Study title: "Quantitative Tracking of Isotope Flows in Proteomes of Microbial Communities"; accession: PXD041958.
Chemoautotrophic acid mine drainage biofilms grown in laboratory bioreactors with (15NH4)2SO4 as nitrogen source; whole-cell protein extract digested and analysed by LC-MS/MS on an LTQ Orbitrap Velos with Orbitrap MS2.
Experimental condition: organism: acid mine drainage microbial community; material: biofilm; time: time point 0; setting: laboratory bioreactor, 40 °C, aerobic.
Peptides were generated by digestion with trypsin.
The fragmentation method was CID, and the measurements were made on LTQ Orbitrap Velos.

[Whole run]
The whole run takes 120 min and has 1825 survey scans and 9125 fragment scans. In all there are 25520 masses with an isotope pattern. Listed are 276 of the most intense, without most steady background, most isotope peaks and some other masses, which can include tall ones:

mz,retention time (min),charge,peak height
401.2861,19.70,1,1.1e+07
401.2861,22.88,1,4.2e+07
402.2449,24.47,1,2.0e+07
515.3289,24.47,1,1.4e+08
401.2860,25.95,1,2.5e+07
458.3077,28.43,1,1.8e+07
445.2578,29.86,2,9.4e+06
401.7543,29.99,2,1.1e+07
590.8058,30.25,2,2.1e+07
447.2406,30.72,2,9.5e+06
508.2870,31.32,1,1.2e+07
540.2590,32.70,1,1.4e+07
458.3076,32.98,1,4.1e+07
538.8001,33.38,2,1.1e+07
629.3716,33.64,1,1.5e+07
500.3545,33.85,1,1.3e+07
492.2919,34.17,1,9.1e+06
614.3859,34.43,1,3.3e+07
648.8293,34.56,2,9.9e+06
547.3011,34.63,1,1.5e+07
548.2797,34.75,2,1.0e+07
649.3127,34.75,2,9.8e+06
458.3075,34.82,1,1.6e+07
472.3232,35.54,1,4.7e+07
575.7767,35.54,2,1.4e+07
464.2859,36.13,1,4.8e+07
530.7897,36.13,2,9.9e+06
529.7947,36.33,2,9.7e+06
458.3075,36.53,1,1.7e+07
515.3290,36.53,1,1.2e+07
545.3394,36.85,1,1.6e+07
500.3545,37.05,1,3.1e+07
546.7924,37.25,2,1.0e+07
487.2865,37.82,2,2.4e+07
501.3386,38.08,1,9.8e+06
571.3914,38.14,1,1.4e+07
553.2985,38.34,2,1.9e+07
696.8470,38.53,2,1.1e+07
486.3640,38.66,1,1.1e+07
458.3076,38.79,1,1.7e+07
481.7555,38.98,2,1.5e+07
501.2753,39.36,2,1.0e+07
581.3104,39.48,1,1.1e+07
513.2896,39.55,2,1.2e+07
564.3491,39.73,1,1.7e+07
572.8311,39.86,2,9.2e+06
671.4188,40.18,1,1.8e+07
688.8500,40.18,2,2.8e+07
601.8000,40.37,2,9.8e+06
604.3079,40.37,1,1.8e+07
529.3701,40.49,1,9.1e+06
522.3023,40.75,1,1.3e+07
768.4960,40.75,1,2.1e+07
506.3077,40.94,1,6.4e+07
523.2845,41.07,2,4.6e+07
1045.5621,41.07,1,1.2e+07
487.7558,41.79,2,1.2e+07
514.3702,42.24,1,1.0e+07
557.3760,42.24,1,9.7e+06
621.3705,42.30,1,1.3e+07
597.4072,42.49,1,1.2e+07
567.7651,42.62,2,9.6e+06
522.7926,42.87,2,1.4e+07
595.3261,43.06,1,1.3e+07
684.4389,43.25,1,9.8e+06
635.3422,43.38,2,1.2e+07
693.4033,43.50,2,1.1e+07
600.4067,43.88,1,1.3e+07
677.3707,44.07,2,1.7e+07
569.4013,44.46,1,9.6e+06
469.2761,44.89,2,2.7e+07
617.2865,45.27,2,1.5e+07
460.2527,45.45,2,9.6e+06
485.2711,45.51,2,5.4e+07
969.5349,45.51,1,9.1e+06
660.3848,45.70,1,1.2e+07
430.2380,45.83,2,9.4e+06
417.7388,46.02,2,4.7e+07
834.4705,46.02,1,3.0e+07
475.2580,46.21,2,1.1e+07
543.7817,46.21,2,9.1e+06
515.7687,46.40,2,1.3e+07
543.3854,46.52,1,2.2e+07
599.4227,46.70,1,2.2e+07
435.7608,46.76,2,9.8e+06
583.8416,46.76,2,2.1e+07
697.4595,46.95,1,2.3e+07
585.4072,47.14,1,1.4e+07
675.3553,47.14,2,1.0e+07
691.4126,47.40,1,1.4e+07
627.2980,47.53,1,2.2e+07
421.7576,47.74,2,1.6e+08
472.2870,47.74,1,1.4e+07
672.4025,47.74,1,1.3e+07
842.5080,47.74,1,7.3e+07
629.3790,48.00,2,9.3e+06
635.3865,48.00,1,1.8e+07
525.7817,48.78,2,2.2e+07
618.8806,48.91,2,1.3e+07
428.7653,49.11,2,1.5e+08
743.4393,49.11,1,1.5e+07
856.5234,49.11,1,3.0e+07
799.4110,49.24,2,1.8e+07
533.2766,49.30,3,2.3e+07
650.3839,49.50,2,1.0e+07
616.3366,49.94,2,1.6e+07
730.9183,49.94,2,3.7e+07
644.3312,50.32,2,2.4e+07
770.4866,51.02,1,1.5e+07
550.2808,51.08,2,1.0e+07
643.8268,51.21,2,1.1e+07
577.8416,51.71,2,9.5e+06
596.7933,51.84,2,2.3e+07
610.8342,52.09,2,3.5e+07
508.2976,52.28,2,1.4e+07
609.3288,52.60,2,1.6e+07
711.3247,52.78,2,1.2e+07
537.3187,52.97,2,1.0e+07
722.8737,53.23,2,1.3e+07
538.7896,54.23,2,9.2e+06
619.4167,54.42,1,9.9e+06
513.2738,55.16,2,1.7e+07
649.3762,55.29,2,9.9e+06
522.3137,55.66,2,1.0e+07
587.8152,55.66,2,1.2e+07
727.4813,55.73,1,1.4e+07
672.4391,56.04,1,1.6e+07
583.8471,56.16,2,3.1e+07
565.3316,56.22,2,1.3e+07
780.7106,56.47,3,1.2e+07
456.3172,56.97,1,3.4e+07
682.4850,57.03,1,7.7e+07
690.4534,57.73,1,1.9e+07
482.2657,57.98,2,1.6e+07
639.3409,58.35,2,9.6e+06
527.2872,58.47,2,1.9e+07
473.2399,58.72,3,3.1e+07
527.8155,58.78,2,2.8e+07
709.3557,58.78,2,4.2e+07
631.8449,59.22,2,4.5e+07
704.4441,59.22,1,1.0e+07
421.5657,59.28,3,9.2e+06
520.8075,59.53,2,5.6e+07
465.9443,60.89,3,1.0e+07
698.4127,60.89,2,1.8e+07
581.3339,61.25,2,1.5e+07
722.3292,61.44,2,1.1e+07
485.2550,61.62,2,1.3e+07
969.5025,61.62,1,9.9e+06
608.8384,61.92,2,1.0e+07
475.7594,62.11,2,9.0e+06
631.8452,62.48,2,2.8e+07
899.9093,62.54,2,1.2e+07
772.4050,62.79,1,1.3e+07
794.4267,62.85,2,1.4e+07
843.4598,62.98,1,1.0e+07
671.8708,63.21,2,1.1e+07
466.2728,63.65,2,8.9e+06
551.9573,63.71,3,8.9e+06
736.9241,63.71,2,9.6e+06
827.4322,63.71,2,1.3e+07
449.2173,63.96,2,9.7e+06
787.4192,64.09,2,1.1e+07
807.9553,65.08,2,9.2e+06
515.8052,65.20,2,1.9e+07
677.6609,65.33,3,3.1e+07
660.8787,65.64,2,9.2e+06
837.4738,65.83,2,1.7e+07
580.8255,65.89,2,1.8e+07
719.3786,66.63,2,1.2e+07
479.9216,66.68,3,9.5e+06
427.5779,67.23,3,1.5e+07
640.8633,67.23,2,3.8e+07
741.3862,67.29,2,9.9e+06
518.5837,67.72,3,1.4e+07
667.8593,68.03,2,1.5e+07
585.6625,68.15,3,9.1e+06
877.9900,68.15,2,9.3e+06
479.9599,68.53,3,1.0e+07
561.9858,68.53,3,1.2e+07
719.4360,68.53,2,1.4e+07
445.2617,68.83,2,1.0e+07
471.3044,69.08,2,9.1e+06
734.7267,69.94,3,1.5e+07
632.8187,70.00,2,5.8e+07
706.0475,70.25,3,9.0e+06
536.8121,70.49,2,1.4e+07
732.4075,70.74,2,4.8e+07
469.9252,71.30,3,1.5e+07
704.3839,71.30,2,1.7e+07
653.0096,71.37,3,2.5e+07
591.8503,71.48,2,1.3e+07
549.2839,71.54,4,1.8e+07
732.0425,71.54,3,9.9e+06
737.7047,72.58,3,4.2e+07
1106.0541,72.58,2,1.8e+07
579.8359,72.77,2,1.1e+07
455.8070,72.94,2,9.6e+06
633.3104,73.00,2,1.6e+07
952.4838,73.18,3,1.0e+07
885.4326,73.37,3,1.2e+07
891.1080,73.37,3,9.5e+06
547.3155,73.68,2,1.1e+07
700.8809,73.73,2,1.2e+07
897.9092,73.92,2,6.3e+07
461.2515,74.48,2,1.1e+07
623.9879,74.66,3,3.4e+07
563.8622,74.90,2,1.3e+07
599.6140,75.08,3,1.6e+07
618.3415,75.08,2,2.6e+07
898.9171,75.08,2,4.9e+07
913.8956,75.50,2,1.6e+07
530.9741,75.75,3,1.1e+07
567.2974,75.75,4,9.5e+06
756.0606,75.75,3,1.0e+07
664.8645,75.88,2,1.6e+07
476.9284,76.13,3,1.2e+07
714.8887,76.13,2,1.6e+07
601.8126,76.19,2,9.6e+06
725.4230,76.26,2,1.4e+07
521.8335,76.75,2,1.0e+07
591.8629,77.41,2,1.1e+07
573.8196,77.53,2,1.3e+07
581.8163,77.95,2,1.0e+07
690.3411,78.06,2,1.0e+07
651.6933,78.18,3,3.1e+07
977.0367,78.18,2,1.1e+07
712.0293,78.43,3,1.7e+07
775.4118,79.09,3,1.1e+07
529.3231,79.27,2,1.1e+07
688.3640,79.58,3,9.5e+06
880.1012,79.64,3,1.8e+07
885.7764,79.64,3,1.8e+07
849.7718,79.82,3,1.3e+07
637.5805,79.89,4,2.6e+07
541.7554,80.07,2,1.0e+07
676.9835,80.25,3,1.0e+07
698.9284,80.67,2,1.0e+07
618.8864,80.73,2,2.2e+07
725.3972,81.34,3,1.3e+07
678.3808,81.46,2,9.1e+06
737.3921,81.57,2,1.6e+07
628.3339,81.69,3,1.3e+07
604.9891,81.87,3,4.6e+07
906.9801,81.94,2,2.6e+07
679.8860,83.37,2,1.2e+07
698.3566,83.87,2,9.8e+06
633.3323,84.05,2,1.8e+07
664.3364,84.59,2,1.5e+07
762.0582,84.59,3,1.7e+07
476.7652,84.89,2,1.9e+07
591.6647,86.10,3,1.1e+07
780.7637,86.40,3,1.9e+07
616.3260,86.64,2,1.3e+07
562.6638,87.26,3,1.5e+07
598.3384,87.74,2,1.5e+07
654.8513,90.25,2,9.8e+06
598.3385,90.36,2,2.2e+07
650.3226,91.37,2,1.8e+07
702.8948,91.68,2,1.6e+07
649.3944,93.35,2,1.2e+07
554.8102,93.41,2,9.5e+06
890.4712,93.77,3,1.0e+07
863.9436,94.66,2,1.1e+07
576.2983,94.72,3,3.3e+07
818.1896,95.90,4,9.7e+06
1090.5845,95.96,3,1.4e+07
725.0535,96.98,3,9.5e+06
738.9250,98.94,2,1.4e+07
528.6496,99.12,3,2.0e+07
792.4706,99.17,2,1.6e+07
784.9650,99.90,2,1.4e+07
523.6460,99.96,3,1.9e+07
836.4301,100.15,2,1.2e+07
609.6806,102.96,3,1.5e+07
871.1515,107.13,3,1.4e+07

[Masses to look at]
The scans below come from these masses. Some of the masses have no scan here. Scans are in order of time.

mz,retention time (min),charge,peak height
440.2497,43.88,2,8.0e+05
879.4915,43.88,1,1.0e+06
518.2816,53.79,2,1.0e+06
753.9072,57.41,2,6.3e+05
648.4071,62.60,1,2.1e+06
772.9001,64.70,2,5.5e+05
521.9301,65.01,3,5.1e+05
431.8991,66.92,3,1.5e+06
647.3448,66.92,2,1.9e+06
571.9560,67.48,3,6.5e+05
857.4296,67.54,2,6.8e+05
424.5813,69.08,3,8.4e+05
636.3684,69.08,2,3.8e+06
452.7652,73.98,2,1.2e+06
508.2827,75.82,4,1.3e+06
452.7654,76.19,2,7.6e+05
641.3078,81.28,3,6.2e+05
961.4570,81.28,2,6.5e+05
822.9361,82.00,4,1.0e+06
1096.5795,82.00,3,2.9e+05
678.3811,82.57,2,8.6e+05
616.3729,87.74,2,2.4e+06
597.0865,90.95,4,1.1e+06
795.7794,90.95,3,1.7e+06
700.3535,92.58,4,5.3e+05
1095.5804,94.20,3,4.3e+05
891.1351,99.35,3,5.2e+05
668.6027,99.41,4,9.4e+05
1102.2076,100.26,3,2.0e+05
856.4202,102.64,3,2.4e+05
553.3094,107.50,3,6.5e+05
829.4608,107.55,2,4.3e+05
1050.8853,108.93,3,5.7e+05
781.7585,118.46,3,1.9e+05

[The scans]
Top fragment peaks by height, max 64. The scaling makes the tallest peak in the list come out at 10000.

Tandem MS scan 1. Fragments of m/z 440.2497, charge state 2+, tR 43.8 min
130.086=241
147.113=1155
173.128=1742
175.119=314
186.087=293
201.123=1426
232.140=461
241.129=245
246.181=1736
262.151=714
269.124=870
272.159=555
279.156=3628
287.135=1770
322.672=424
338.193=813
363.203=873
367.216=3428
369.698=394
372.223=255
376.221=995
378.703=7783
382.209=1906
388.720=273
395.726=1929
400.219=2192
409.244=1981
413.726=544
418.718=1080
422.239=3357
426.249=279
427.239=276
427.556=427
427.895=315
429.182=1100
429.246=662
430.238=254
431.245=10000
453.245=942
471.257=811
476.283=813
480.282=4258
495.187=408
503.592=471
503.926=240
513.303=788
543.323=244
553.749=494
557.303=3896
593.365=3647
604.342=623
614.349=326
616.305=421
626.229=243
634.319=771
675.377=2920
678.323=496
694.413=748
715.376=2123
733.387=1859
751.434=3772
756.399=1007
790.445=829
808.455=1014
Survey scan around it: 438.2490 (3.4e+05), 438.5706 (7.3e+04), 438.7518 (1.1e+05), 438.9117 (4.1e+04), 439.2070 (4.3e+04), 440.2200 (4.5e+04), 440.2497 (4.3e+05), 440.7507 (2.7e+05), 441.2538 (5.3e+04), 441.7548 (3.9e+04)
Peaks accounted for:
147.113	y1 +K
246.181	y2 +V
409.244	y3 +Y
480.282	y4 +A
593.365	y5 +L
694.413	y6 +T
751.434	y7 +G
376.221	y7++
808.455	y8 +G
186.087	b3 +AGG
287.135	b4 +T
400.219	b5 +L
471.257	b6 +A
634.319	b7 +Y
733.387	b8 +V
130.086	y1-NH3
367.216	y7-H2O++
790.445	y8-H2O
395.726	y8-H2O++
269.124	b4-H2O
382.209	b5-H2O
453.245	b6-H2O
616.305	b7-H2O
715.376	b8-H2O
372.223	a5
431.245	parent-H2O++
272.159	internal GTL
Best candidate: AGGTLAYVK (99%)

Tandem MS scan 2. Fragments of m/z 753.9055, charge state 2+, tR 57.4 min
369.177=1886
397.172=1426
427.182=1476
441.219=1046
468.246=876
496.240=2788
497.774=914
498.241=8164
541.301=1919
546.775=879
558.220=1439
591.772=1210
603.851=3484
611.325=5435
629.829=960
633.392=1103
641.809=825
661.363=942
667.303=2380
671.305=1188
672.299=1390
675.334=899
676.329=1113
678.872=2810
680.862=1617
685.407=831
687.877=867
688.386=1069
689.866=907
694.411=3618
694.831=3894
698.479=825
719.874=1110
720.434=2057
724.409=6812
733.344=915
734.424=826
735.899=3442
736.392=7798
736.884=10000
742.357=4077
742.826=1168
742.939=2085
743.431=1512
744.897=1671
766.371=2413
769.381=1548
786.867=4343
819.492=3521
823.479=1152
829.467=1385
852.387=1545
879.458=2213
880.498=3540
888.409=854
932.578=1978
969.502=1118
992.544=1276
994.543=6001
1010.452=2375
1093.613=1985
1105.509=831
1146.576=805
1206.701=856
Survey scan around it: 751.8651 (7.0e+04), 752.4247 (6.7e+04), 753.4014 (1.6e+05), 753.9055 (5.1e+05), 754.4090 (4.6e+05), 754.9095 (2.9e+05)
Peaks accounted for:
441.219	y3 +HER
498.241	y4 +G
611.325	y5 +I
724.409	y6 +I
823.479	y7 +V
880.498	y8 +G
994.543	y9 +N
497.774	y9++
1093.613	y10 +V
1206.701	y11 +I
603.851	y11++
661.363	y12++ +D
397.172	b4-NH3
496.240	b5-NH3
667.303	b7-NH3
766.371	b8-NH3
879.458	b9-NH3
992.544	b10-NH3
744.897	parent-H2O++
Best candidate: QGDIVNGVIIGHER (99%)

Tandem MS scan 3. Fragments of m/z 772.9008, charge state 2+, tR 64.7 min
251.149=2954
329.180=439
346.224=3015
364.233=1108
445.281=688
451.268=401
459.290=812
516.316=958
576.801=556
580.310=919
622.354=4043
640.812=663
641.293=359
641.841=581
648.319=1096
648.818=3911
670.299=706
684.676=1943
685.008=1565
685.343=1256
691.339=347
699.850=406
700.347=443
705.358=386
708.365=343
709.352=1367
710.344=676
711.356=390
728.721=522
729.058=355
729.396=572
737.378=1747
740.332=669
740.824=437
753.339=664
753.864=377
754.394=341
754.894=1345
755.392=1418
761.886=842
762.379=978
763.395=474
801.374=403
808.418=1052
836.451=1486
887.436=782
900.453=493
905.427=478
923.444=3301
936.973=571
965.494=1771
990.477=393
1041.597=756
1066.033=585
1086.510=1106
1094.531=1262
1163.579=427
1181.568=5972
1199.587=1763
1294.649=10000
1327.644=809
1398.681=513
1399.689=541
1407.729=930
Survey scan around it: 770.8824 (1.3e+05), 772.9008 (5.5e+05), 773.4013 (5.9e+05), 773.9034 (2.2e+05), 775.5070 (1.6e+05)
Peaks accounted for:
459.290	y4
622.354	y5 +Y
737.378	y6 +D
836.451	y7 +V
965.494	y8 +E
1094.531	y9 +E
1181.568	y10 +S
1294.649	y11 +L
1407.729	y12 +L
251.149	b2 +HL
364.233	b3 +L
451.268	b4 +S
580.310	b5 +E
709.352	b6 +E
808.418	b7 +V
923.444	b8 +D
1086.510	b9 +Y
1199.587	b10 +I
1327.644	b11 +Q
1398.681	b12 +A
699.850	b12++
329.180	y3-NH3
346.224	b3-H2O
691.339	b6-H2O
905.427	b8-H2O
700.347	b12++ isotope
1399.689	b12 isotope
Best candidate: HLLSEEVDYIQAK (99%)

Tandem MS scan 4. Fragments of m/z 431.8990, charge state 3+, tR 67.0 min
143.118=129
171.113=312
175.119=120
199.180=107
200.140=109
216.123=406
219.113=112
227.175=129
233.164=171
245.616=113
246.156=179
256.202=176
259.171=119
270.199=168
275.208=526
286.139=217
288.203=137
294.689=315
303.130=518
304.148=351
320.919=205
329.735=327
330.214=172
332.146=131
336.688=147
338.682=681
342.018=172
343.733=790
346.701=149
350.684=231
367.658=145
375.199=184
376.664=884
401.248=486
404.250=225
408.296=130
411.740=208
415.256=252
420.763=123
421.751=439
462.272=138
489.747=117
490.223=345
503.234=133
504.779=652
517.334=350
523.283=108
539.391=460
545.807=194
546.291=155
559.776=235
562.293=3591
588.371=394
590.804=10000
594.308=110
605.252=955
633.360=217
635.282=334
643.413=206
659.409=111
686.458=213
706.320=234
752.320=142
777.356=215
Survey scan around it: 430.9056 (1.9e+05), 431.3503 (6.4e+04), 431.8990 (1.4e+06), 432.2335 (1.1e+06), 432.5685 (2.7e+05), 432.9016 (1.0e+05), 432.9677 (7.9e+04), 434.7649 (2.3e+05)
Peaks accounted for:
275.208	y2 +KK
404.250	y3 +E
517.334	y4 +I
259.171	y4++
588.371	y5 +A
294.689	y5++
659.409	y6 +A
411.740	y7++ +Y
504.779	y8++ +W
562.293	y9++ +D
375.199	y9+++
590.804	y10++ +G
171.113	b2 +LG
286.139	b3 +D
635.282	b5 +WY
706.320	b6 +A
777.356	b7 +A
143.118	a2
Best candidate: LGDWYAAIEKK (99%)

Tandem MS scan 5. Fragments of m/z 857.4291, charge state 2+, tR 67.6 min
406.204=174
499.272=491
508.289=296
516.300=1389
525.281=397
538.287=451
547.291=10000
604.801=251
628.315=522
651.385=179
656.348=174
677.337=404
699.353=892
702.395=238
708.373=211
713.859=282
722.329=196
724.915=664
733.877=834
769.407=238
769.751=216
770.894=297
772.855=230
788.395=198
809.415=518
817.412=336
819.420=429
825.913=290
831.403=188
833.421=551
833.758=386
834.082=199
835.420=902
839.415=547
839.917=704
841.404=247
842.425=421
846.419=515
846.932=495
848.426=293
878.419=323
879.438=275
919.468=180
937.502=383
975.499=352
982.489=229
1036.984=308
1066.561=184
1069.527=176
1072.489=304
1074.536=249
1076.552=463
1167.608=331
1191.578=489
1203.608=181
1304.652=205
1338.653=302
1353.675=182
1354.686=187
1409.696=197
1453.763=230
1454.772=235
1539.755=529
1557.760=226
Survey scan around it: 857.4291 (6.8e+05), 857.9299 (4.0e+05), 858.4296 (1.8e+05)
Peaks accounted for:
516.300	y4
879.438	y7 +YAE
547.291	y9++ +TL
604.801	y10++ +D
713.859	y12++ +AF
722.329	b7
835.420	b8 +L
1069.527	b10 +YA
1539.755	b14
499.272	y4-NH3
628.315	y5-NH3
699.353	y6-NH3
975.499	y8-NH3
1076.552	y9-NH3
538.287	y9-H2O++
1191.578	y10-NH3
1338.653	y11-NH3
1409.696	y12-NH3
817.412	b8-H2O
848.426	parent-H2O++
Best candidate: SSLAFDTLYAEGQRR (99%)

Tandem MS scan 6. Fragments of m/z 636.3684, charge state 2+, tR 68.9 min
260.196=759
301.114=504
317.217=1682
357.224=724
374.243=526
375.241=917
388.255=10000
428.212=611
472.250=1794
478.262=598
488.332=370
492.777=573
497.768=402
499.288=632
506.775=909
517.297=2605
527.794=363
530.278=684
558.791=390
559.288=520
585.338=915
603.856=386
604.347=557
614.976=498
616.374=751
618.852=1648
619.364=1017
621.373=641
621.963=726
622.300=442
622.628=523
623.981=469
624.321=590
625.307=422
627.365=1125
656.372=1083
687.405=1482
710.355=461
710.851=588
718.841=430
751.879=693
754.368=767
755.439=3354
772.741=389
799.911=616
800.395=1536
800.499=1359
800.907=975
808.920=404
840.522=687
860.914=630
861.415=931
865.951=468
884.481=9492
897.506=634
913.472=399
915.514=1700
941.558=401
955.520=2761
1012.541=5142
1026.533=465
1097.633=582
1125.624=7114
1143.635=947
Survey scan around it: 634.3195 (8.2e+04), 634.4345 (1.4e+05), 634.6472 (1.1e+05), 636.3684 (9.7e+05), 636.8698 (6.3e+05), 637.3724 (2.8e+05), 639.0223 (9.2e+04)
Peaks accounted for:
260.196	y2 +LK
317.217	y3 +G
388.255	y4 +A
517.297	y5 +E
687.405	y7 +AV
915.514	y9 +DI
357.224	b3 +SLR
472.250	b4 +D
585.338	b5 +I
656.372	b6 +A
755.439	b7 +V
884.481	b8 +E
955.520	b9 +A
478.262	b9++
1012.541	b10 +G
506.775	b10++
1125.624	b11 +L
499.288	y5-H2O
897.506	y9-H2O
527.794	y10-NH3++
497.768	b10-H2O++
1097.633	a11
627.365	parent-H2O++
Best candidate: SLRDIAVEAGLK (99%)

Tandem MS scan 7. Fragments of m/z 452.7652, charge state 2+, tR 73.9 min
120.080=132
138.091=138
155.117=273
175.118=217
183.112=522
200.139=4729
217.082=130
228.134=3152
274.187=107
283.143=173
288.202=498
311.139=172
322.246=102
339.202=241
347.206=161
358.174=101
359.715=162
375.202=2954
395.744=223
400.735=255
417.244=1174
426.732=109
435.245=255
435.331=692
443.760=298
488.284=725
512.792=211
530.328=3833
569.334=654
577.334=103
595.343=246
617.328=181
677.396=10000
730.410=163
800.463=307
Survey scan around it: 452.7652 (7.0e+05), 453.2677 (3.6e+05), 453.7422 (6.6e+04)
Peaks accounted for:
175.118	y1 +R
288.202	y2 +I
417.244	y3 +E
530.328	y4 +L
677.396	y5 +F
339.202	y5++
395.744	y6++ +L
228.134	b2 +NL
375.202	b3 +F
488.284	b4 +L
617.328	b5 +E
730.410	b6 +I
358.174	b3-NH3
200.139	a2
347.206	a3
443.760	parent-H2O++
120.080	imm. F
Best candidate: NLFLEIR (50%); else NLFIEIR (50%)

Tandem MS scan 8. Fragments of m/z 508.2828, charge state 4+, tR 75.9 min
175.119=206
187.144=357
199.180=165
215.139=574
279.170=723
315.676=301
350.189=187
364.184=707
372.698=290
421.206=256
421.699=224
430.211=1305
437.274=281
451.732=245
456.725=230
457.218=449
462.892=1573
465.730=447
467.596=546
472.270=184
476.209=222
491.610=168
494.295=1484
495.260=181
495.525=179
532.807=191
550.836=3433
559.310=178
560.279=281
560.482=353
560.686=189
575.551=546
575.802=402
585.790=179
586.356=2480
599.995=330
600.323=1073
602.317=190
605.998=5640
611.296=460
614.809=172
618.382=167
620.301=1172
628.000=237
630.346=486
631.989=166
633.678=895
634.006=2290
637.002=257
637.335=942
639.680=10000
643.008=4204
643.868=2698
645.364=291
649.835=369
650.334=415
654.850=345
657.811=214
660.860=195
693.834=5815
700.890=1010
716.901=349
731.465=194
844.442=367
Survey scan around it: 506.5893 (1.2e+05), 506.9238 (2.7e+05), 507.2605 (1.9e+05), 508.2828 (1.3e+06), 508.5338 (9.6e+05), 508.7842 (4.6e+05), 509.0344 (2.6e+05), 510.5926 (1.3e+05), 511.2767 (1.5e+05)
Peaks accounted for:
618.382	y5
731.465	y6 +L
437.274	y8++ +AA
494.295	y9++ +N
550.836	y10++ +L
586.356	y11++ +A
643.868	y12++ +D
700.890	y13++ +N
467.596	y13+++
844.442	y16++ +SQ(+0.98)A
605.998	y17+++ +K
639.680	y18+++ +T
215.139	b2 +IT
559.310	b5 +KSQ(+0.98)
630.346	b6 +A
315.676	b6++
372.698	b7++ +N
430.211	b8++ +D
465.730	b9++ +A
614.809	b12++ +LNA
650.334	b13++ +A
364.184	b7-NH3++
421.206	b8-H2O++
421.699	b8-NH3++
456.725	b9-H2O++
457.218	b9-NH3++
187.144	a2
Best candidate: ITKSQ(+0.98)ANDALNAALETIKK (95%)

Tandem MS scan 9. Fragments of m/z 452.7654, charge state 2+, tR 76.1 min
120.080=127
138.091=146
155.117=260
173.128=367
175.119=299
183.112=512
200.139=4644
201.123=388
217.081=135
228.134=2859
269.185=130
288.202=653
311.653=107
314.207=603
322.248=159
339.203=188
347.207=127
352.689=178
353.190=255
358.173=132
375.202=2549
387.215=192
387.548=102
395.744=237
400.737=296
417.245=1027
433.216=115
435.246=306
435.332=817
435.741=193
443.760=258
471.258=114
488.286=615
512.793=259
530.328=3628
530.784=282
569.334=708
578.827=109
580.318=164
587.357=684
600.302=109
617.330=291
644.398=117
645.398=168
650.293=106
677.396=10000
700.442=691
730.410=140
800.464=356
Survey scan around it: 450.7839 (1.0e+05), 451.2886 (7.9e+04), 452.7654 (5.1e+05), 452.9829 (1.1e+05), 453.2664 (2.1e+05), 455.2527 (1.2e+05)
Peaks accounted for:
175.119	y1 +R
288.202	y2 +I
417.245	y3 +E
530.328	y4 +L
677.396	y5 +F
339.203	y5++
395.744	y6++ +L
228.134	b2 +NL
375.202	b3 +F
488.286	b4 +L
617.330	b5 +E
730.410	b6 +I
358.173	b3-NH3
471.258	b4-NH3
600.302	b5-NH3
200.139	a2
347.207	a3
443.760	parent-H2O++
120.080	imm. F
Best candidate: NLFLEIR (50%); else NLFIEIR (50%)

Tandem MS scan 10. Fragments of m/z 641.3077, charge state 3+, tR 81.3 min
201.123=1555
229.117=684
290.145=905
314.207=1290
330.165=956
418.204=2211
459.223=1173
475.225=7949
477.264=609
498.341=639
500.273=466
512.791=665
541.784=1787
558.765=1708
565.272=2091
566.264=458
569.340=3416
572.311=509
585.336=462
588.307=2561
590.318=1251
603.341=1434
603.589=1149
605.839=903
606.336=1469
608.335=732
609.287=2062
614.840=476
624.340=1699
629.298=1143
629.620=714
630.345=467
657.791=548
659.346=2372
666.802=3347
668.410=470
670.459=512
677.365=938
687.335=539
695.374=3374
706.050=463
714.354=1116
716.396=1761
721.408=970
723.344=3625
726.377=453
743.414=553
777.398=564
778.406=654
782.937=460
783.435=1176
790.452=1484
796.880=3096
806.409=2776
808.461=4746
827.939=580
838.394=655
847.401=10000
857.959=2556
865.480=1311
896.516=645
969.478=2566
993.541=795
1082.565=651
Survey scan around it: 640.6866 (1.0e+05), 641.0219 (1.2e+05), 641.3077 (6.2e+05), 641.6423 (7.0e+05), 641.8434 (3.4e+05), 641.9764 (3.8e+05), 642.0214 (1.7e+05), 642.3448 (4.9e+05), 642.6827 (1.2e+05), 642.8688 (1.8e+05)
Peaks accounted for:
558.765	y10++
609.287	y11++ +T
666.802	y12++ +D
723.344	y13++ +L
796.880	y14++ +F
847.401	y15++ +T
565.272	y15+++
229.117	b2 +DI
330.165	b3 +T
590.318	b5 +FL
657.791	y12-H2O++
838.394	y15-H2O++
459.223	b4-H2O
572.311	b5-H2O
687.335	b6-H2O
201.123	a2
Best candidate: DITFLDTPGHEAFTAMR (90%)

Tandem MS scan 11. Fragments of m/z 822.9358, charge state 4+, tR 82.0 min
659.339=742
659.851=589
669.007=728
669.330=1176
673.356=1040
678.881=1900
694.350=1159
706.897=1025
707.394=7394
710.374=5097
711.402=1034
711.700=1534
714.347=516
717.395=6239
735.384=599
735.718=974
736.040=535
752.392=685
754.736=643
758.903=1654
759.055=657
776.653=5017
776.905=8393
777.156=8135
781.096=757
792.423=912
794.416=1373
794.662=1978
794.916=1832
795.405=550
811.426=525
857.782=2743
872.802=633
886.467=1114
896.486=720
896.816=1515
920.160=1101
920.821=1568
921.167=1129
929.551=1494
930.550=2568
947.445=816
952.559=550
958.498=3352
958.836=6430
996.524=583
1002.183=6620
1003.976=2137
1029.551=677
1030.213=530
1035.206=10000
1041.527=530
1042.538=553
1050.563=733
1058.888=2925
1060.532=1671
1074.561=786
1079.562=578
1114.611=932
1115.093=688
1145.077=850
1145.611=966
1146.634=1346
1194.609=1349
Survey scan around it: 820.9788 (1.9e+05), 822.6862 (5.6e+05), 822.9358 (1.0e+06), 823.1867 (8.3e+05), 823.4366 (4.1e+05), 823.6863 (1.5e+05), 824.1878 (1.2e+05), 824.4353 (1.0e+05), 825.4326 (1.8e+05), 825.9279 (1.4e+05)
Peaks accounted for:
717.395	y6
947.445	y8 +DD
1060.532	y9 +I
758.903	y13++
669.007	y17+++
711.700	y18+++ +K
872.802	y22+++
896.486	y23+++ +A
920.160	y24+++ +A
958.498	y25+++ +D
1002.183	y26+++ +M
1035.206	y27+++ +V
776.653	y27++++
1058.888	y28+++ +A
794.416	y28++++
886.467	b16++
1050.563	b19++ +TNL
1114.611	b20++ +K
781.096	b21+++ +I
857.782	b23+++ +DD
776.905	y27++++ isotope
777.156	y27++++ 2nd isotope
794.662	y28++++ isotope
794.916	y28++++ 2nd isotope
896.816	y23+++ isotope
958.836	y25+++ isotope
Best candidate: IAVMDAALEIKKPEFDTNLKIDDPTMIQK via the M+1 peak (99%)

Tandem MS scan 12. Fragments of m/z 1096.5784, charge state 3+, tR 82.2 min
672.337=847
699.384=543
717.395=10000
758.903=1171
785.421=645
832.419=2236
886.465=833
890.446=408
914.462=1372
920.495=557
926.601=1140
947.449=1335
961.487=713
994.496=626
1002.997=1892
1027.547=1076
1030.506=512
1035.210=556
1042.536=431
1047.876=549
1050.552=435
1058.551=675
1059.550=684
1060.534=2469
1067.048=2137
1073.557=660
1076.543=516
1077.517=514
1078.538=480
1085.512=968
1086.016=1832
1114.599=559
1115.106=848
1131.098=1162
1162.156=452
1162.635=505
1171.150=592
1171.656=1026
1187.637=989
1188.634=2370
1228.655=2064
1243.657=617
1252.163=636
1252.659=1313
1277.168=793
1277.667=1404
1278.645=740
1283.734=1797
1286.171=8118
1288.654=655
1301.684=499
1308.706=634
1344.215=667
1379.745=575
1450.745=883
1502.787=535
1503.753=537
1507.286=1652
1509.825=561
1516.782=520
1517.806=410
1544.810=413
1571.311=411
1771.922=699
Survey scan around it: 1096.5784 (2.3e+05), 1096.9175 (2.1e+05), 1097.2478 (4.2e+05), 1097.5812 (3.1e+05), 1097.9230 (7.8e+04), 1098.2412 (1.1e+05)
Peaks accounted for:
717.395	y6
832.419	y7 +D
947.449	y8 +D
1060.534	y9 +I
1188.634	y10 +K
758.903	y13++ +TNL
1002.997	y17++
1067.048	y18++ +K
1131.098	y19++ +K
1187.637	y20++ +I
1252.163	y21++ +E
1308.706	y22++ +L
1344.215	y23++ +A
1379.745	y24++ +A
1035.210	y27+++ +VMD
672.337	b7
785.421	b8 +L
914.462	b9 +E
1027.547	b10 +I
1283.734	b12 +KK
1509.825	b14 +PE
1771.922	b16 +FD
886.465	b16++
1050.552	b19++ +TNL
1114.599	b20++ +K
1171.150	b21++ +I
1228.655	b22++ +D
1286.171	b23++ +D
1450.745	b26++ +PTM
1507.286	b27++ +I
1571.311	b28++ +Q
699.384	y6-H2O
994.496	y17-NH3++
1243.657	y21-NH3++
1162.635	b21-NH3++
1277.168	b23-H2O++
1277.667	b23-NH3++
1115.106	b20++ isotope
1171.656	b21++ isotope
1252.659	y21++ isotope
Best candidate: IAVMDAALEIKKPEFDTNLKIDDPTMIQK (99%)

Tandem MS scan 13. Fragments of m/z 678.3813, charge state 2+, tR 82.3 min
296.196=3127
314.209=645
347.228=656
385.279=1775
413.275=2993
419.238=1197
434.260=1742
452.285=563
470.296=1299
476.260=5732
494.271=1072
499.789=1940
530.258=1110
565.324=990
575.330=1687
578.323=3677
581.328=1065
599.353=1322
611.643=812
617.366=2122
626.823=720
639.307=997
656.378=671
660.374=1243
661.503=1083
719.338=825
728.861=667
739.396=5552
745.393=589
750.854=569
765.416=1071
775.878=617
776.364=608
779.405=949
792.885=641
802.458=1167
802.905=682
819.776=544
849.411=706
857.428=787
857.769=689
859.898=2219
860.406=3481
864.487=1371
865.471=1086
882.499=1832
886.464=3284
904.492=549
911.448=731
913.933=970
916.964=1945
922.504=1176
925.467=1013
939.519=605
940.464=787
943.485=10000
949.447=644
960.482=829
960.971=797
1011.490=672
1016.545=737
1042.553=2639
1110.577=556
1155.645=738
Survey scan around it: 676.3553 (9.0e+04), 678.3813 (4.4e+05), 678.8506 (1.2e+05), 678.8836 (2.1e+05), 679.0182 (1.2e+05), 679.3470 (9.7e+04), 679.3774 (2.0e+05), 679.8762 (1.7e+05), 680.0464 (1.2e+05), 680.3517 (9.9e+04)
Peaks accounted for:
347.228	y3 +TVK
434.260	y4 +S
581.328	y5 +F
739.396	y7 +GT
886.464	y8 +F
943.485	y9 +G
1042.553	y10 +V
1155.645	y11 +L
578.323	y11++
314.209	b3 +VTL
413.275	b4 +V
470.296	b5 +G
617.366	b6 +F
922.504	b9 +GTF
1110.577	b11 +ST
296.196	b3-H2O
452.285	b5-H2O
599.353	b6-H2O
656.378	b7-H2O
904.492	b9-H2O
385.279	a4
Best candidate: VTLVGFGTFSTVK (99%)

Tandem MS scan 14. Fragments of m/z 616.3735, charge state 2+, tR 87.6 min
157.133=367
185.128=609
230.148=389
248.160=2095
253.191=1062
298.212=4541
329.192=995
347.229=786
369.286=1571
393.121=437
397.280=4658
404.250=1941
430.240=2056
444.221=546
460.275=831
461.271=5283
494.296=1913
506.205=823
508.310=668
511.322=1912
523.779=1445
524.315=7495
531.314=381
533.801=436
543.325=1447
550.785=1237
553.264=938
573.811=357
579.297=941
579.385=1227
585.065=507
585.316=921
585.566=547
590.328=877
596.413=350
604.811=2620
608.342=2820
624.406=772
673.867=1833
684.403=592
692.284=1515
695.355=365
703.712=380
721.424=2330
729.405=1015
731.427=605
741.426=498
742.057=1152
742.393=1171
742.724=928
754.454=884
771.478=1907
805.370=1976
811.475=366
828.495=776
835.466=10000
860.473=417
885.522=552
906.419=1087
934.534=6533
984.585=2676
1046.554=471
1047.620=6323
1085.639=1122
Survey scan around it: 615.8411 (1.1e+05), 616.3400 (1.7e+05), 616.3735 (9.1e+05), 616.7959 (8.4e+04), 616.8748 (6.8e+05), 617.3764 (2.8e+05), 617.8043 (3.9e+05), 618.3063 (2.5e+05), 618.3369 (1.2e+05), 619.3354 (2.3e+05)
Peaks accounted for:
248.160	y2 +TK
347.229	y3 +V
404.250	y4 +G
461.271	y5 +G
608.342	y6 +F
721.424	y7 +I
835.466	y8 +N
934.534	y9 +V
1047.620	y10 +L
524.315	y10++
185.128	b2 +AI
298.212	b3 +L
397.280	b4 +V
511.322	b5 +N
624.406	b6 +I
771.478	b7 +F
828.495	b8 +G
885.522	b9 +G
984.585	b10 +V
1085.639	b11 +T
230.148	y2-H2O
590.328	y6-H2O
494.296	b5-NH3
754.454	b7-NH3
811.475	b8-NH3
157.133	a2
369.286	a4
596.413	a6
Best candidate: AILVNIFGGVTK (99%)

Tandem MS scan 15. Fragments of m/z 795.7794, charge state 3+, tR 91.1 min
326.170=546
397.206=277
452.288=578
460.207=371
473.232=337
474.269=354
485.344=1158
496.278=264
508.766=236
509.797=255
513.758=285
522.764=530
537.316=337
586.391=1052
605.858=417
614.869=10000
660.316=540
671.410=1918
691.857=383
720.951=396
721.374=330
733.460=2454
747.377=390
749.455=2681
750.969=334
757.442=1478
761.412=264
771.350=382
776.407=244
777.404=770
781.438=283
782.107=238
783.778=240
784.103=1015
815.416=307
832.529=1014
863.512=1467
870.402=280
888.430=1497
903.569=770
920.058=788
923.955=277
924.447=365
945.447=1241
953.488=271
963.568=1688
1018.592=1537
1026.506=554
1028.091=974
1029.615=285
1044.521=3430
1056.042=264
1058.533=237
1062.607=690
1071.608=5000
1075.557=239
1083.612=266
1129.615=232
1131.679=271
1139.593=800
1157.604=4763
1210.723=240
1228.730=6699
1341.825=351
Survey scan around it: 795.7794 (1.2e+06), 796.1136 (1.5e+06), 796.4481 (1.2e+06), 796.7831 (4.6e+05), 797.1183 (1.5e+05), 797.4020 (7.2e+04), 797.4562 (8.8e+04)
Peaks accounted for:
485.344	y4
586.391	y5 +T
733.460	y6 +F
832.529	y7 +V
903.569	y8 +A
452.288	y8++
1018.592	y9 +D
509.797	y9++
1131.679	y10 +I
1228.730	y11 +P
614.869	y11++
1341.825	y12 +I
671.410	y12++
720.951	y13++ +V
749.455	y14++ +G
863.512	y16++ +EV
920.058	y17++ +L
963.568	y18++ +S
1028.091	y19++ +E
1071.608	y20++ +S
757.442	y21+++ +K
460.207	b4
660.316	b6 +SL
888.430	b8 +EV
945.447	b9 +G
473.232	b9++
1044.521	b10 +V
522.764	b10++
1157.604	b11 +I
777.404	b15++
1210.723	y11-H2O
605.858	y11-H2O++
1062.607	y20-H2O++
771.350	b7-H2O
1026.506	b10-H2O
513.758	b10-H2O++
1139.593	b11-H2O
1129.615	a11
326.170	internal PID
397.206	internal PIDA
496.278	internal PIDAV
Best candidate: N(+0.98)KSESLEVGVIPIDAVFTPLKK (99%)

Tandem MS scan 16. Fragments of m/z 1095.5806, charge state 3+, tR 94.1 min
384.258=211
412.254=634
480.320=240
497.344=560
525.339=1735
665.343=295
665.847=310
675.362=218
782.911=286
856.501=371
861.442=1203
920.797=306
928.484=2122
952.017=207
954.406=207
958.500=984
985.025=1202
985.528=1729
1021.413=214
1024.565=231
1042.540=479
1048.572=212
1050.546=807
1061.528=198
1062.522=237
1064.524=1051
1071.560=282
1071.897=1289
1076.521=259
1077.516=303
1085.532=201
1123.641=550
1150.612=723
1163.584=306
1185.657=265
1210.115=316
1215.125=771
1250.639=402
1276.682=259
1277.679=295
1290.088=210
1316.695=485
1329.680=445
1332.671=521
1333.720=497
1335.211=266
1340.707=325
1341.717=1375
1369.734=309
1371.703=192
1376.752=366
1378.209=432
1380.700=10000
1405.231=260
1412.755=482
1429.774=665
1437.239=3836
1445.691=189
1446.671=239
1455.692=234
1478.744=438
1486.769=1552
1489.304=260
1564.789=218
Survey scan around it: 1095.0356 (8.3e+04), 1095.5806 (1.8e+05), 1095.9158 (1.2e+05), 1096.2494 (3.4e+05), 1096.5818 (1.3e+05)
Peaks accounted for:
1329.680	y12
665.343	y12++
928.484	y17++
985.025	y18++ +I
1050.546	y19++ +M
1150.612	y21++ +VT
1215.125	y22++ +E
1250.639	y23++ +A
1380.700	y25++ +PY
1437.239	y26++ +L
1486.769	y27++ +V
1071.897	y30+++ +AGL
412.254	b5
525.339	b6 +L
856.501	b9 +PYA
985.528	b10 +E
1185.657	b12 +VT
1316.695	b13 +M
1429.774	b14 +I
1340.707	b26++
1405.231	b27++ +Q(+0.98)
1371.703	y25-H2O++
384.258	a5
497.344	a6
665.847	y12++ isotope
Best candidate: AAGLVLPYAEVTMIPQTTVPLEGKEAQ(+0.98)AMVR (55%)

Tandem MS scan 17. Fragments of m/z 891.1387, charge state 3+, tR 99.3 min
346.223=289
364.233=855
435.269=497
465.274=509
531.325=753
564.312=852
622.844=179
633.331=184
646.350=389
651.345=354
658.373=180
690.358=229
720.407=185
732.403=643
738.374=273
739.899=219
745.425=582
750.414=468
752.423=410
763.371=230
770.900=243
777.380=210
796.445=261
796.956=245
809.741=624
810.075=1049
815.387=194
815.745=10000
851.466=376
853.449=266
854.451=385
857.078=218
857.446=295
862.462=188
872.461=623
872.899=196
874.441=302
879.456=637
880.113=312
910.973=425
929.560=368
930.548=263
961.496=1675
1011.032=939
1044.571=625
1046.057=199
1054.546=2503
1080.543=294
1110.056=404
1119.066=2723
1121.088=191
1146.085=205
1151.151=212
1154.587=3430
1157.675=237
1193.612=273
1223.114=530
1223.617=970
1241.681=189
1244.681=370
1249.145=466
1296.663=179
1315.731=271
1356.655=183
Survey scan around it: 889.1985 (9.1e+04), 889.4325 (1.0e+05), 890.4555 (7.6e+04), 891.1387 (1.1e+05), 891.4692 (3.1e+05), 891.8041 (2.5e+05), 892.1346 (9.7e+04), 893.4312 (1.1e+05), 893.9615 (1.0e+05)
Peaks accounted for:
531.325	y4
646.350	y5 +D
745.425	y6 +V
465.274	y8++ +LA
1044.571	y9 +D
1244.681	y11 +SL
622.844	y11++
1315.731	y12 +A
658.373	y12++
739.899	y13++ +Y
796.445	y14++ +L
910.973	y16++ +ND
961.496	y17++ +T
1011.032	y18++ +V
1054.546	y19++ +S
1119.066	y20++ +E
1154.587	y21++ +A
1223.114	y22++ +H
815.745	y22+++
364.233	b3 +LIH
435.269	b4 +A
564.312	b5 +E
651.345	b6 +S
750.414	b7 +V
851.466	b8 +T
1080.543	b10 +ND
1193.612	b11 +L
1249.145	b23++
1110.056	y20-H2O++
1146.085	y21-NH3++
346.223	b3-H2O
633.331	b6-H2O
732.403	b7-H2O
1223.617	y22++ isotope
Best candidate: LIHAESVTNDLYASLDLAVDKLDR (99%)

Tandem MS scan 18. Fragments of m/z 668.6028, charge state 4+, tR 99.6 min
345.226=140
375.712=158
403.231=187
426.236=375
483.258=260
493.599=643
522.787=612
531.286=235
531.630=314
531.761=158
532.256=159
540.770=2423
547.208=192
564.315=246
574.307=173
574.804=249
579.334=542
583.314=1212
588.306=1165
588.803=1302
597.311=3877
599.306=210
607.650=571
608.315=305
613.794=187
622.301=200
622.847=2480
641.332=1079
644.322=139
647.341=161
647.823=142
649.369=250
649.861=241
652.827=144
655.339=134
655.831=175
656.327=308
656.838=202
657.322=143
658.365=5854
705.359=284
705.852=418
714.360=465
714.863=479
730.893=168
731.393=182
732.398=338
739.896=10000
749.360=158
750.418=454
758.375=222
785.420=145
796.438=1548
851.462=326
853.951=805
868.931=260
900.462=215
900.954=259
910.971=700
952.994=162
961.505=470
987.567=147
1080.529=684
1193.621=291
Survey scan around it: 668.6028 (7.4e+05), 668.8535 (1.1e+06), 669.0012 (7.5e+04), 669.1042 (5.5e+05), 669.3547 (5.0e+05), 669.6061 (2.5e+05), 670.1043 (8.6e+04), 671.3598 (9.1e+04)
The same neutral mass as scan 17, in a different charge state and at about the same time. Recurring here: scan 17's b10, b11, y11++, y12++, y13++, y14++, y16++ and y17++.
Peaks accounted for:
403.231	y3 +LDR
522.787	y9++
579.334	y10++ +L
622.847	y11++ +S
658.365	y12++ +A
739.896	y13++ +Y
493.599	y13+++
796.438	y14++ +L
853.951	y15++ +D
910.971	y16++ +N
607.650	y16+++
961.505	y17++ +T
641.332	y17+++
564.315	b5
750.418	b7 +SV
375.712	b7++
851.462	b8 +T
426.236	b8++
483.258	b9++ +N
1080.529	b10 +D
540.770	b10++
1193.621	b11 +L
597.311	b11++
714.360	b13++ +YA
649.369	y12-H2O++
649.861	y12-NH3++
730.893	y13-H2O++
731.393	y13-NH3++
952.994	y17-NH3++
732.398	b7-H2O
531.761	b10-H2O++
532.256	b10-NH3++
588.306	b11-H2O++
588.803	b11-NH3++
705.359	b13-H2O++
705.852	b13-NH3++
749.360	b14-NH3++
714.863	b13++ isotope
Best candidate: LIHAESVTNDLYASLDLAVDKLDR (90%)

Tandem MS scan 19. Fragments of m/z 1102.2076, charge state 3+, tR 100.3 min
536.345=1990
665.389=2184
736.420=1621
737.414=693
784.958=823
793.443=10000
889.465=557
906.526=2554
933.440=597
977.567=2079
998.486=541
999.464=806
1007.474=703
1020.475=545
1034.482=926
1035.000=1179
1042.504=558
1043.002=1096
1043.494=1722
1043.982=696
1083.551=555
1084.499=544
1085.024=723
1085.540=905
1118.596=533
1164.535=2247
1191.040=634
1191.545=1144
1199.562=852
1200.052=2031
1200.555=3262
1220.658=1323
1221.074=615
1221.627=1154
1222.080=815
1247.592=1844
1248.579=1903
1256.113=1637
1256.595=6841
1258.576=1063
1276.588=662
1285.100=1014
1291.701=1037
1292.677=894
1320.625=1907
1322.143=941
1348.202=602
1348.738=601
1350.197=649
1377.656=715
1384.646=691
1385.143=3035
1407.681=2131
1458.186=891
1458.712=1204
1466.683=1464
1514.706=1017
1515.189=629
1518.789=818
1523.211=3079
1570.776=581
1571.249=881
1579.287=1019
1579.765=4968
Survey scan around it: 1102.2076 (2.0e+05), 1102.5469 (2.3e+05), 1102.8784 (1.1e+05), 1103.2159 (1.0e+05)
Peaks accounted for:
536.345	y4
665.389	y5 +E
736.420	y6 +A
793.443	y7 +G
906.526	y8 +L
977.567	y9 +A
1220.658	y11 +NQ(+0.98)
1291.701	y12 +A
1007.474	b19++
1043.002	b20++ +A
1164.535	b22++ +NQ(+0.98)
1200.052	b23++ +A
1256.595	b24++ +L
1285.100	b25++ +G
1320.625	b26++ +A
1385.143	b27++ +E
1466.683	b28++ +Y
1523.211	b29++ +I
1579.765	b30++ +I
1034.482	b20-NH3++
1191.040	b23-H2O++
1191.545	b23-NH3++
1247.592	b24-H2O++
1276.588	b25-NH3++
1514.706	b29-NH3++
1570.776	b30-H2O++
1571.249	b30-NH3++
1200.555	b23++ isotope
Best candidate: LINLASAEGHPAQ(+0.98)VMDMSFANQ(+0.98)ALGAEYIIK (30%); else LINLASAEGHPAQ(+0.98)VMDMSFAN(+0.98)QALGAEYIIK (20%); else LIN(+0.98)LASAEGHPAQVMDMSFANQ(+0.98)ALGAEYIIK (20%); else LIN(+0.98)LASAEGHPAQVMDMSFAN(+0.98)QALGAEYIIK (10%)

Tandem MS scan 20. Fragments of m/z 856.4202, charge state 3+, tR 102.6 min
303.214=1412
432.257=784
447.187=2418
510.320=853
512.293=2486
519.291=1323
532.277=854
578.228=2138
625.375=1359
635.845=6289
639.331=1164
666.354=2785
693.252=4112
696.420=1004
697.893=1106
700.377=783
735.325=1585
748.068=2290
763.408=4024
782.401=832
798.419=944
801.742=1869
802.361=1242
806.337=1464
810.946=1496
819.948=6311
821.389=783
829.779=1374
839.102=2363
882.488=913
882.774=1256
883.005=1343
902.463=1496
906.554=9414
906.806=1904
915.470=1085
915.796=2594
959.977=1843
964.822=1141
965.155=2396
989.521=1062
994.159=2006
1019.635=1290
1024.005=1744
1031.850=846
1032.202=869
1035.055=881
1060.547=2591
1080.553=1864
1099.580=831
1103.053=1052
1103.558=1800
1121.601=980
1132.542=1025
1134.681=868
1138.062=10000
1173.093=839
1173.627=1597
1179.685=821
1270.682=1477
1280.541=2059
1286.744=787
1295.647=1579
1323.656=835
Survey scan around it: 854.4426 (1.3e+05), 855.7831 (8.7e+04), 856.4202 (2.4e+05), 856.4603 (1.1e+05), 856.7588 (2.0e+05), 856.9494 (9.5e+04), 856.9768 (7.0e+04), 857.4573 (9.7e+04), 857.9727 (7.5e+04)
Peaks accounted for:
303.214	y2 +KR
735.325	y6
1280.541	y11
902.463	y16++
1024.005	y18++ +QD
1080.553	y19++ +L
1138.062	y20++ +D
801.742	y21+++ +K
989.521	b8
1060.547	b9 +A
1286.744	b11 +IL
959.977	b17++
1132.542	b20++ +DDD
Best candidate: YKDLQDIIAILGMDELSDDDKR via the M+1 peak (80%)

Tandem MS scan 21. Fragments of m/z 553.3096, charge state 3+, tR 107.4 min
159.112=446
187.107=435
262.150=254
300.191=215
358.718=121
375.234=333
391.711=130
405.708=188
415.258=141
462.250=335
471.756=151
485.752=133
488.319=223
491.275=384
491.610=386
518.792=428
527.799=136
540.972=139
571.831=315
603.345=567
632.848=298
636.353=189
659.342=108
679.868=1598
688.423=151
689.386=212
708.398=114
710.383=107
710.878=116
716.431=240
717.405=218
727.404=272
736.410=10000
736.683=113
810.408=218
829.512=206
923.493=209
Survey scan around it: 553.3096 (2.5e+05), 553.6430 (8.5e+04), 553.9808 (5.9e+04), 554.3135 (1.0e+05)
Peaks accounted for:
688.423	y6
571.831	y10++
636.353	y11++ +E
679.868	y12++ +S
736.410	y13++ +L
491.275	y13+++
187.107	b2 +SV
300.191	b3 +L
485.752	b9++
727.404	y13-H2O++
159.112	a2
491.610	y13+++ isotope
Best candidate: SVLSEFHGIITDLVK (90%)

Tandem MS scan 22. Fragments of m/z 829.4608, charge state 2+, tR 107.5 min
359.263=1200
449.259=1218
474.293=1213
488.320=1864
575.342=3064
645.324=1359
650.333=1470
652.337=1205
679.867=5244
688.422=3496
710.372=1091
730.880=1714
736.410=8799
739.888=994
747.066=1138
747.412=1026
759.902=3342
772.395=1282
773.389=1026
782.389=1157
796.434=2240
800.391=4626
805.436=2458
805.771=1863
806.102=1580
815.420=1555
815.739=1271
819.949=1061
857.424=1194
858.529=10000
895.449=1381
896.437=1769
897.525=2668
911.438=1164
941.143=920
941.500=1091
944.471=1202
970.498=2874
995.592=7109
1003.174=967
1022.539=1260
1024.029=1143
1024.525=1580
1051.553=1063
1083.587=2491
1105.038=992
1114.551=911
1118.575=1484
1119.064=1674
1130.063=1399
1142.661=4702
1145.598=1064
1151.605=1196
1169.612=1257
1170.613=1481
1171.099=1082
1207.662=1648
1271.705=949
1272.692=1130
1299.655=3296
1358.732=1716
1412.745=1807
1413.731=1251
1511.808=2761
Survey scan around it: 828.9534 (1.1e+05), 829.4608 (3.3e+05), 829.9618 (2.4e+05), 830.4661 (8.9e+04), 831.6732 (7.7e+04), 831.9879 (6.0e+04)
Same neutral mass as scan 21, in a different charge state and at about the same time. Recurring here: that scan's y6, y12++ and y13++.
Peaks accounted for:
359.263	y3 +LVK
474.293	y4 +D
575.342	y5 +T
688.422	y6 +I
858.529	y8 +GI
995.592	y9 +H
1142.661	y10 +F
1271.705	y11 +E
1358.732	y12 +S
679.867	y12++
736.410	y13++ +L
800.391	b7
857.424	b8 +G
970.498	b9 +I
1083.587	b10 +I
1299.655	b12 +TD
650.333	b12++
1412.745	b13 +L
1511.808	b14 +V
645.324	b6-H2O
782.389	b7-H2O
747.412	b14-H2O++
772.395	a7
Best candidate: SVLSEFHGIITDLVK (99%)

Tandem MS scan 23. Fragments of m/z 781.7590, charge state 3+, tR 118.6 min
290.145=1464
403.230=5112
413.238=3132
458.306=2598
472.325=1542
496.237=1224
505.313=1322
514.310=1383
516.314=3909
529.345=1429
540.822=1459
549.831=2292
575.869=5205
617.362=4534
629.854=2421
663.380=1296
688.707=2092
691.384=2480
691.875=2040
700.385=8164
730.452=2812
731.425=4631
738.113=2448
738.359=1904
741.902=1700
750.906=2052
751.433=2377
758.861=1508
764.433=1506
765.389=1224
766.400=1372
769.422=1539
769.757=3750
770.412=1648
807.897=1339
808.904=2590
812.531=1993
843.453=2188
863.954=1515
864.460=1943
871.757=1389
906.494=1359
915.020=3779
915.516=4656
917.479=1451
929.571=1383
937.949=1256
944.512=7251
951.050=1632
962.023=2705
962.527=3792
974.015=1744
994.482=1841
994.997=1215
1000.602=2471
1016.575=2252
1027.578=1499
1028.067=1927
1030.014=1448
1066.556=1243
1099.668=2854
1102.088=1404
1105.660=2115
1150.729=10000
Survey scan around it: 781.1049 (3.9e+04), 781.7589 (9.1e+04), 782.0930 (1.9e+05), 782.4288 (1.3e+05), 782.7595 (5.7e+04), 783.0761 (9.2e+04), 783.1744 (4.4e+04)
Peaks accounted for:
290.145	y2 +DR
403.230	y3 +L
516.314	y4 +L
617.362	y5 +T
730.452	y6 +L
549.831	y10++
700.385	y13++ +PCT
750.906	y14++ +T
514.310	b5
843.453	b8 +DTL
944.512	b9 +T
540.822	y10-H2O++
691.384	y13-H2O++
691.875	y13-NH3++
741.902	y14-H2O++
906.494	y17-H2O++
413.238	internal TLTP
Best candidate: MVIGLDTLTPCTPTGILTLLDR (90%)

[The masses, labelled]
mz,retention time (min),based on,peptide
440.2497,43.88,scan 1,AGGTLAYVK
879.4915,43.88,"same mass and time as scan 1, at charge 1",AGGTLAYVK
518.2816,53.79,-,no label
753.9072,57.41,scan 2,QGDIVNGVIIGHER
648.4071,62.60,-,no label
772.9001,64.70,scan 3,HLLSEEVDYIQAK
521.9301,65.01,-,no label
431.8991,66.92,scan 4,LGDWYAAIEKK
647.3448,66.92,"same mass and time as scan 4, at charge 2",LGDWYAAIEKK
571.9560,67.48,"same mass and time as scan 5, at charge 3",SSLAFDTLYAEGQRR
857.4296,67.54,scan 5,SSLAFDTLYAEGQRR
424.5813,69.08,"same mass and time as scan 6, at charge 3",SLRDIAVEAGLK
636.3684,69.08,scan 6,SLRDIAVEAGLK
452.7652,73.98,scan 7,NLFLEIR (I or L uncertain)
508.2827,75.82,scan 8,ITKSQ(+0.98)ANDALNAALETIKK
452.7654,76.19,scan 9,NLFLEIR (I or L uncertain)
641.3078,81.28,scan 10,DITFLDTPGHEAFTAMR
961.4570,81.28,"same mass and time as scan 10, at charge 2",DITFLDTPGHEAFTAMR
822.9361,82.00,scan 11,IAVMDAALEIKKPEFDTNLKIDDPTMIQK via the M+1 peak
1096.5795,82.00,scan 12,IAVMDAALEIKKPEFDTNLKIDDPTMIQK
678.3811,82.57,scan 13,VTLVGFGTFSTVK
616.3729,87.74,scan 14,AILVNIFGGVTK
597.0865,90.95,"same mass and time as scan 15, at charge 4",N(+0.98)KSESLEVGVIPIDAVFTPLKK
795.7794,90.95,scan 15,N(+0.98)KSESLEVGVIPIDAVFTPLKK
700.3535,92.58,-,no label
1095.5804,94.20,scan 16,AAGLVLPYAEVTMIPQTTVPLEGKEAQ(+0.98)AMVR (uncertain)
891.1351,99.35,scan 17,LIHAESVTNDLYASLDLAVDKLDR
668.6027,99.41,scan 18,LIHAESVTNDLYASLDLAVDKLDR
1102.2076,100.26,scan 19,LINLASAEGHPAQ(+0.98)VMDMSFANQ(+0.98)ALGAEYIIK (only a guess)
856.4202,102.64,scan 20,YKDLQDIIAILGMDELSDDDKR via the M+1 peak (uncertain)
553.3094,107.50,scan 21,SVLSEFHGIITDLVK
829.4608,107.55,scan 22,SVLSEFHGIITDLVK
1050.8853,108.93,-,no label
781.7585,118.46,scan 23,MVIGLDTLTPCTPTGILTLLDR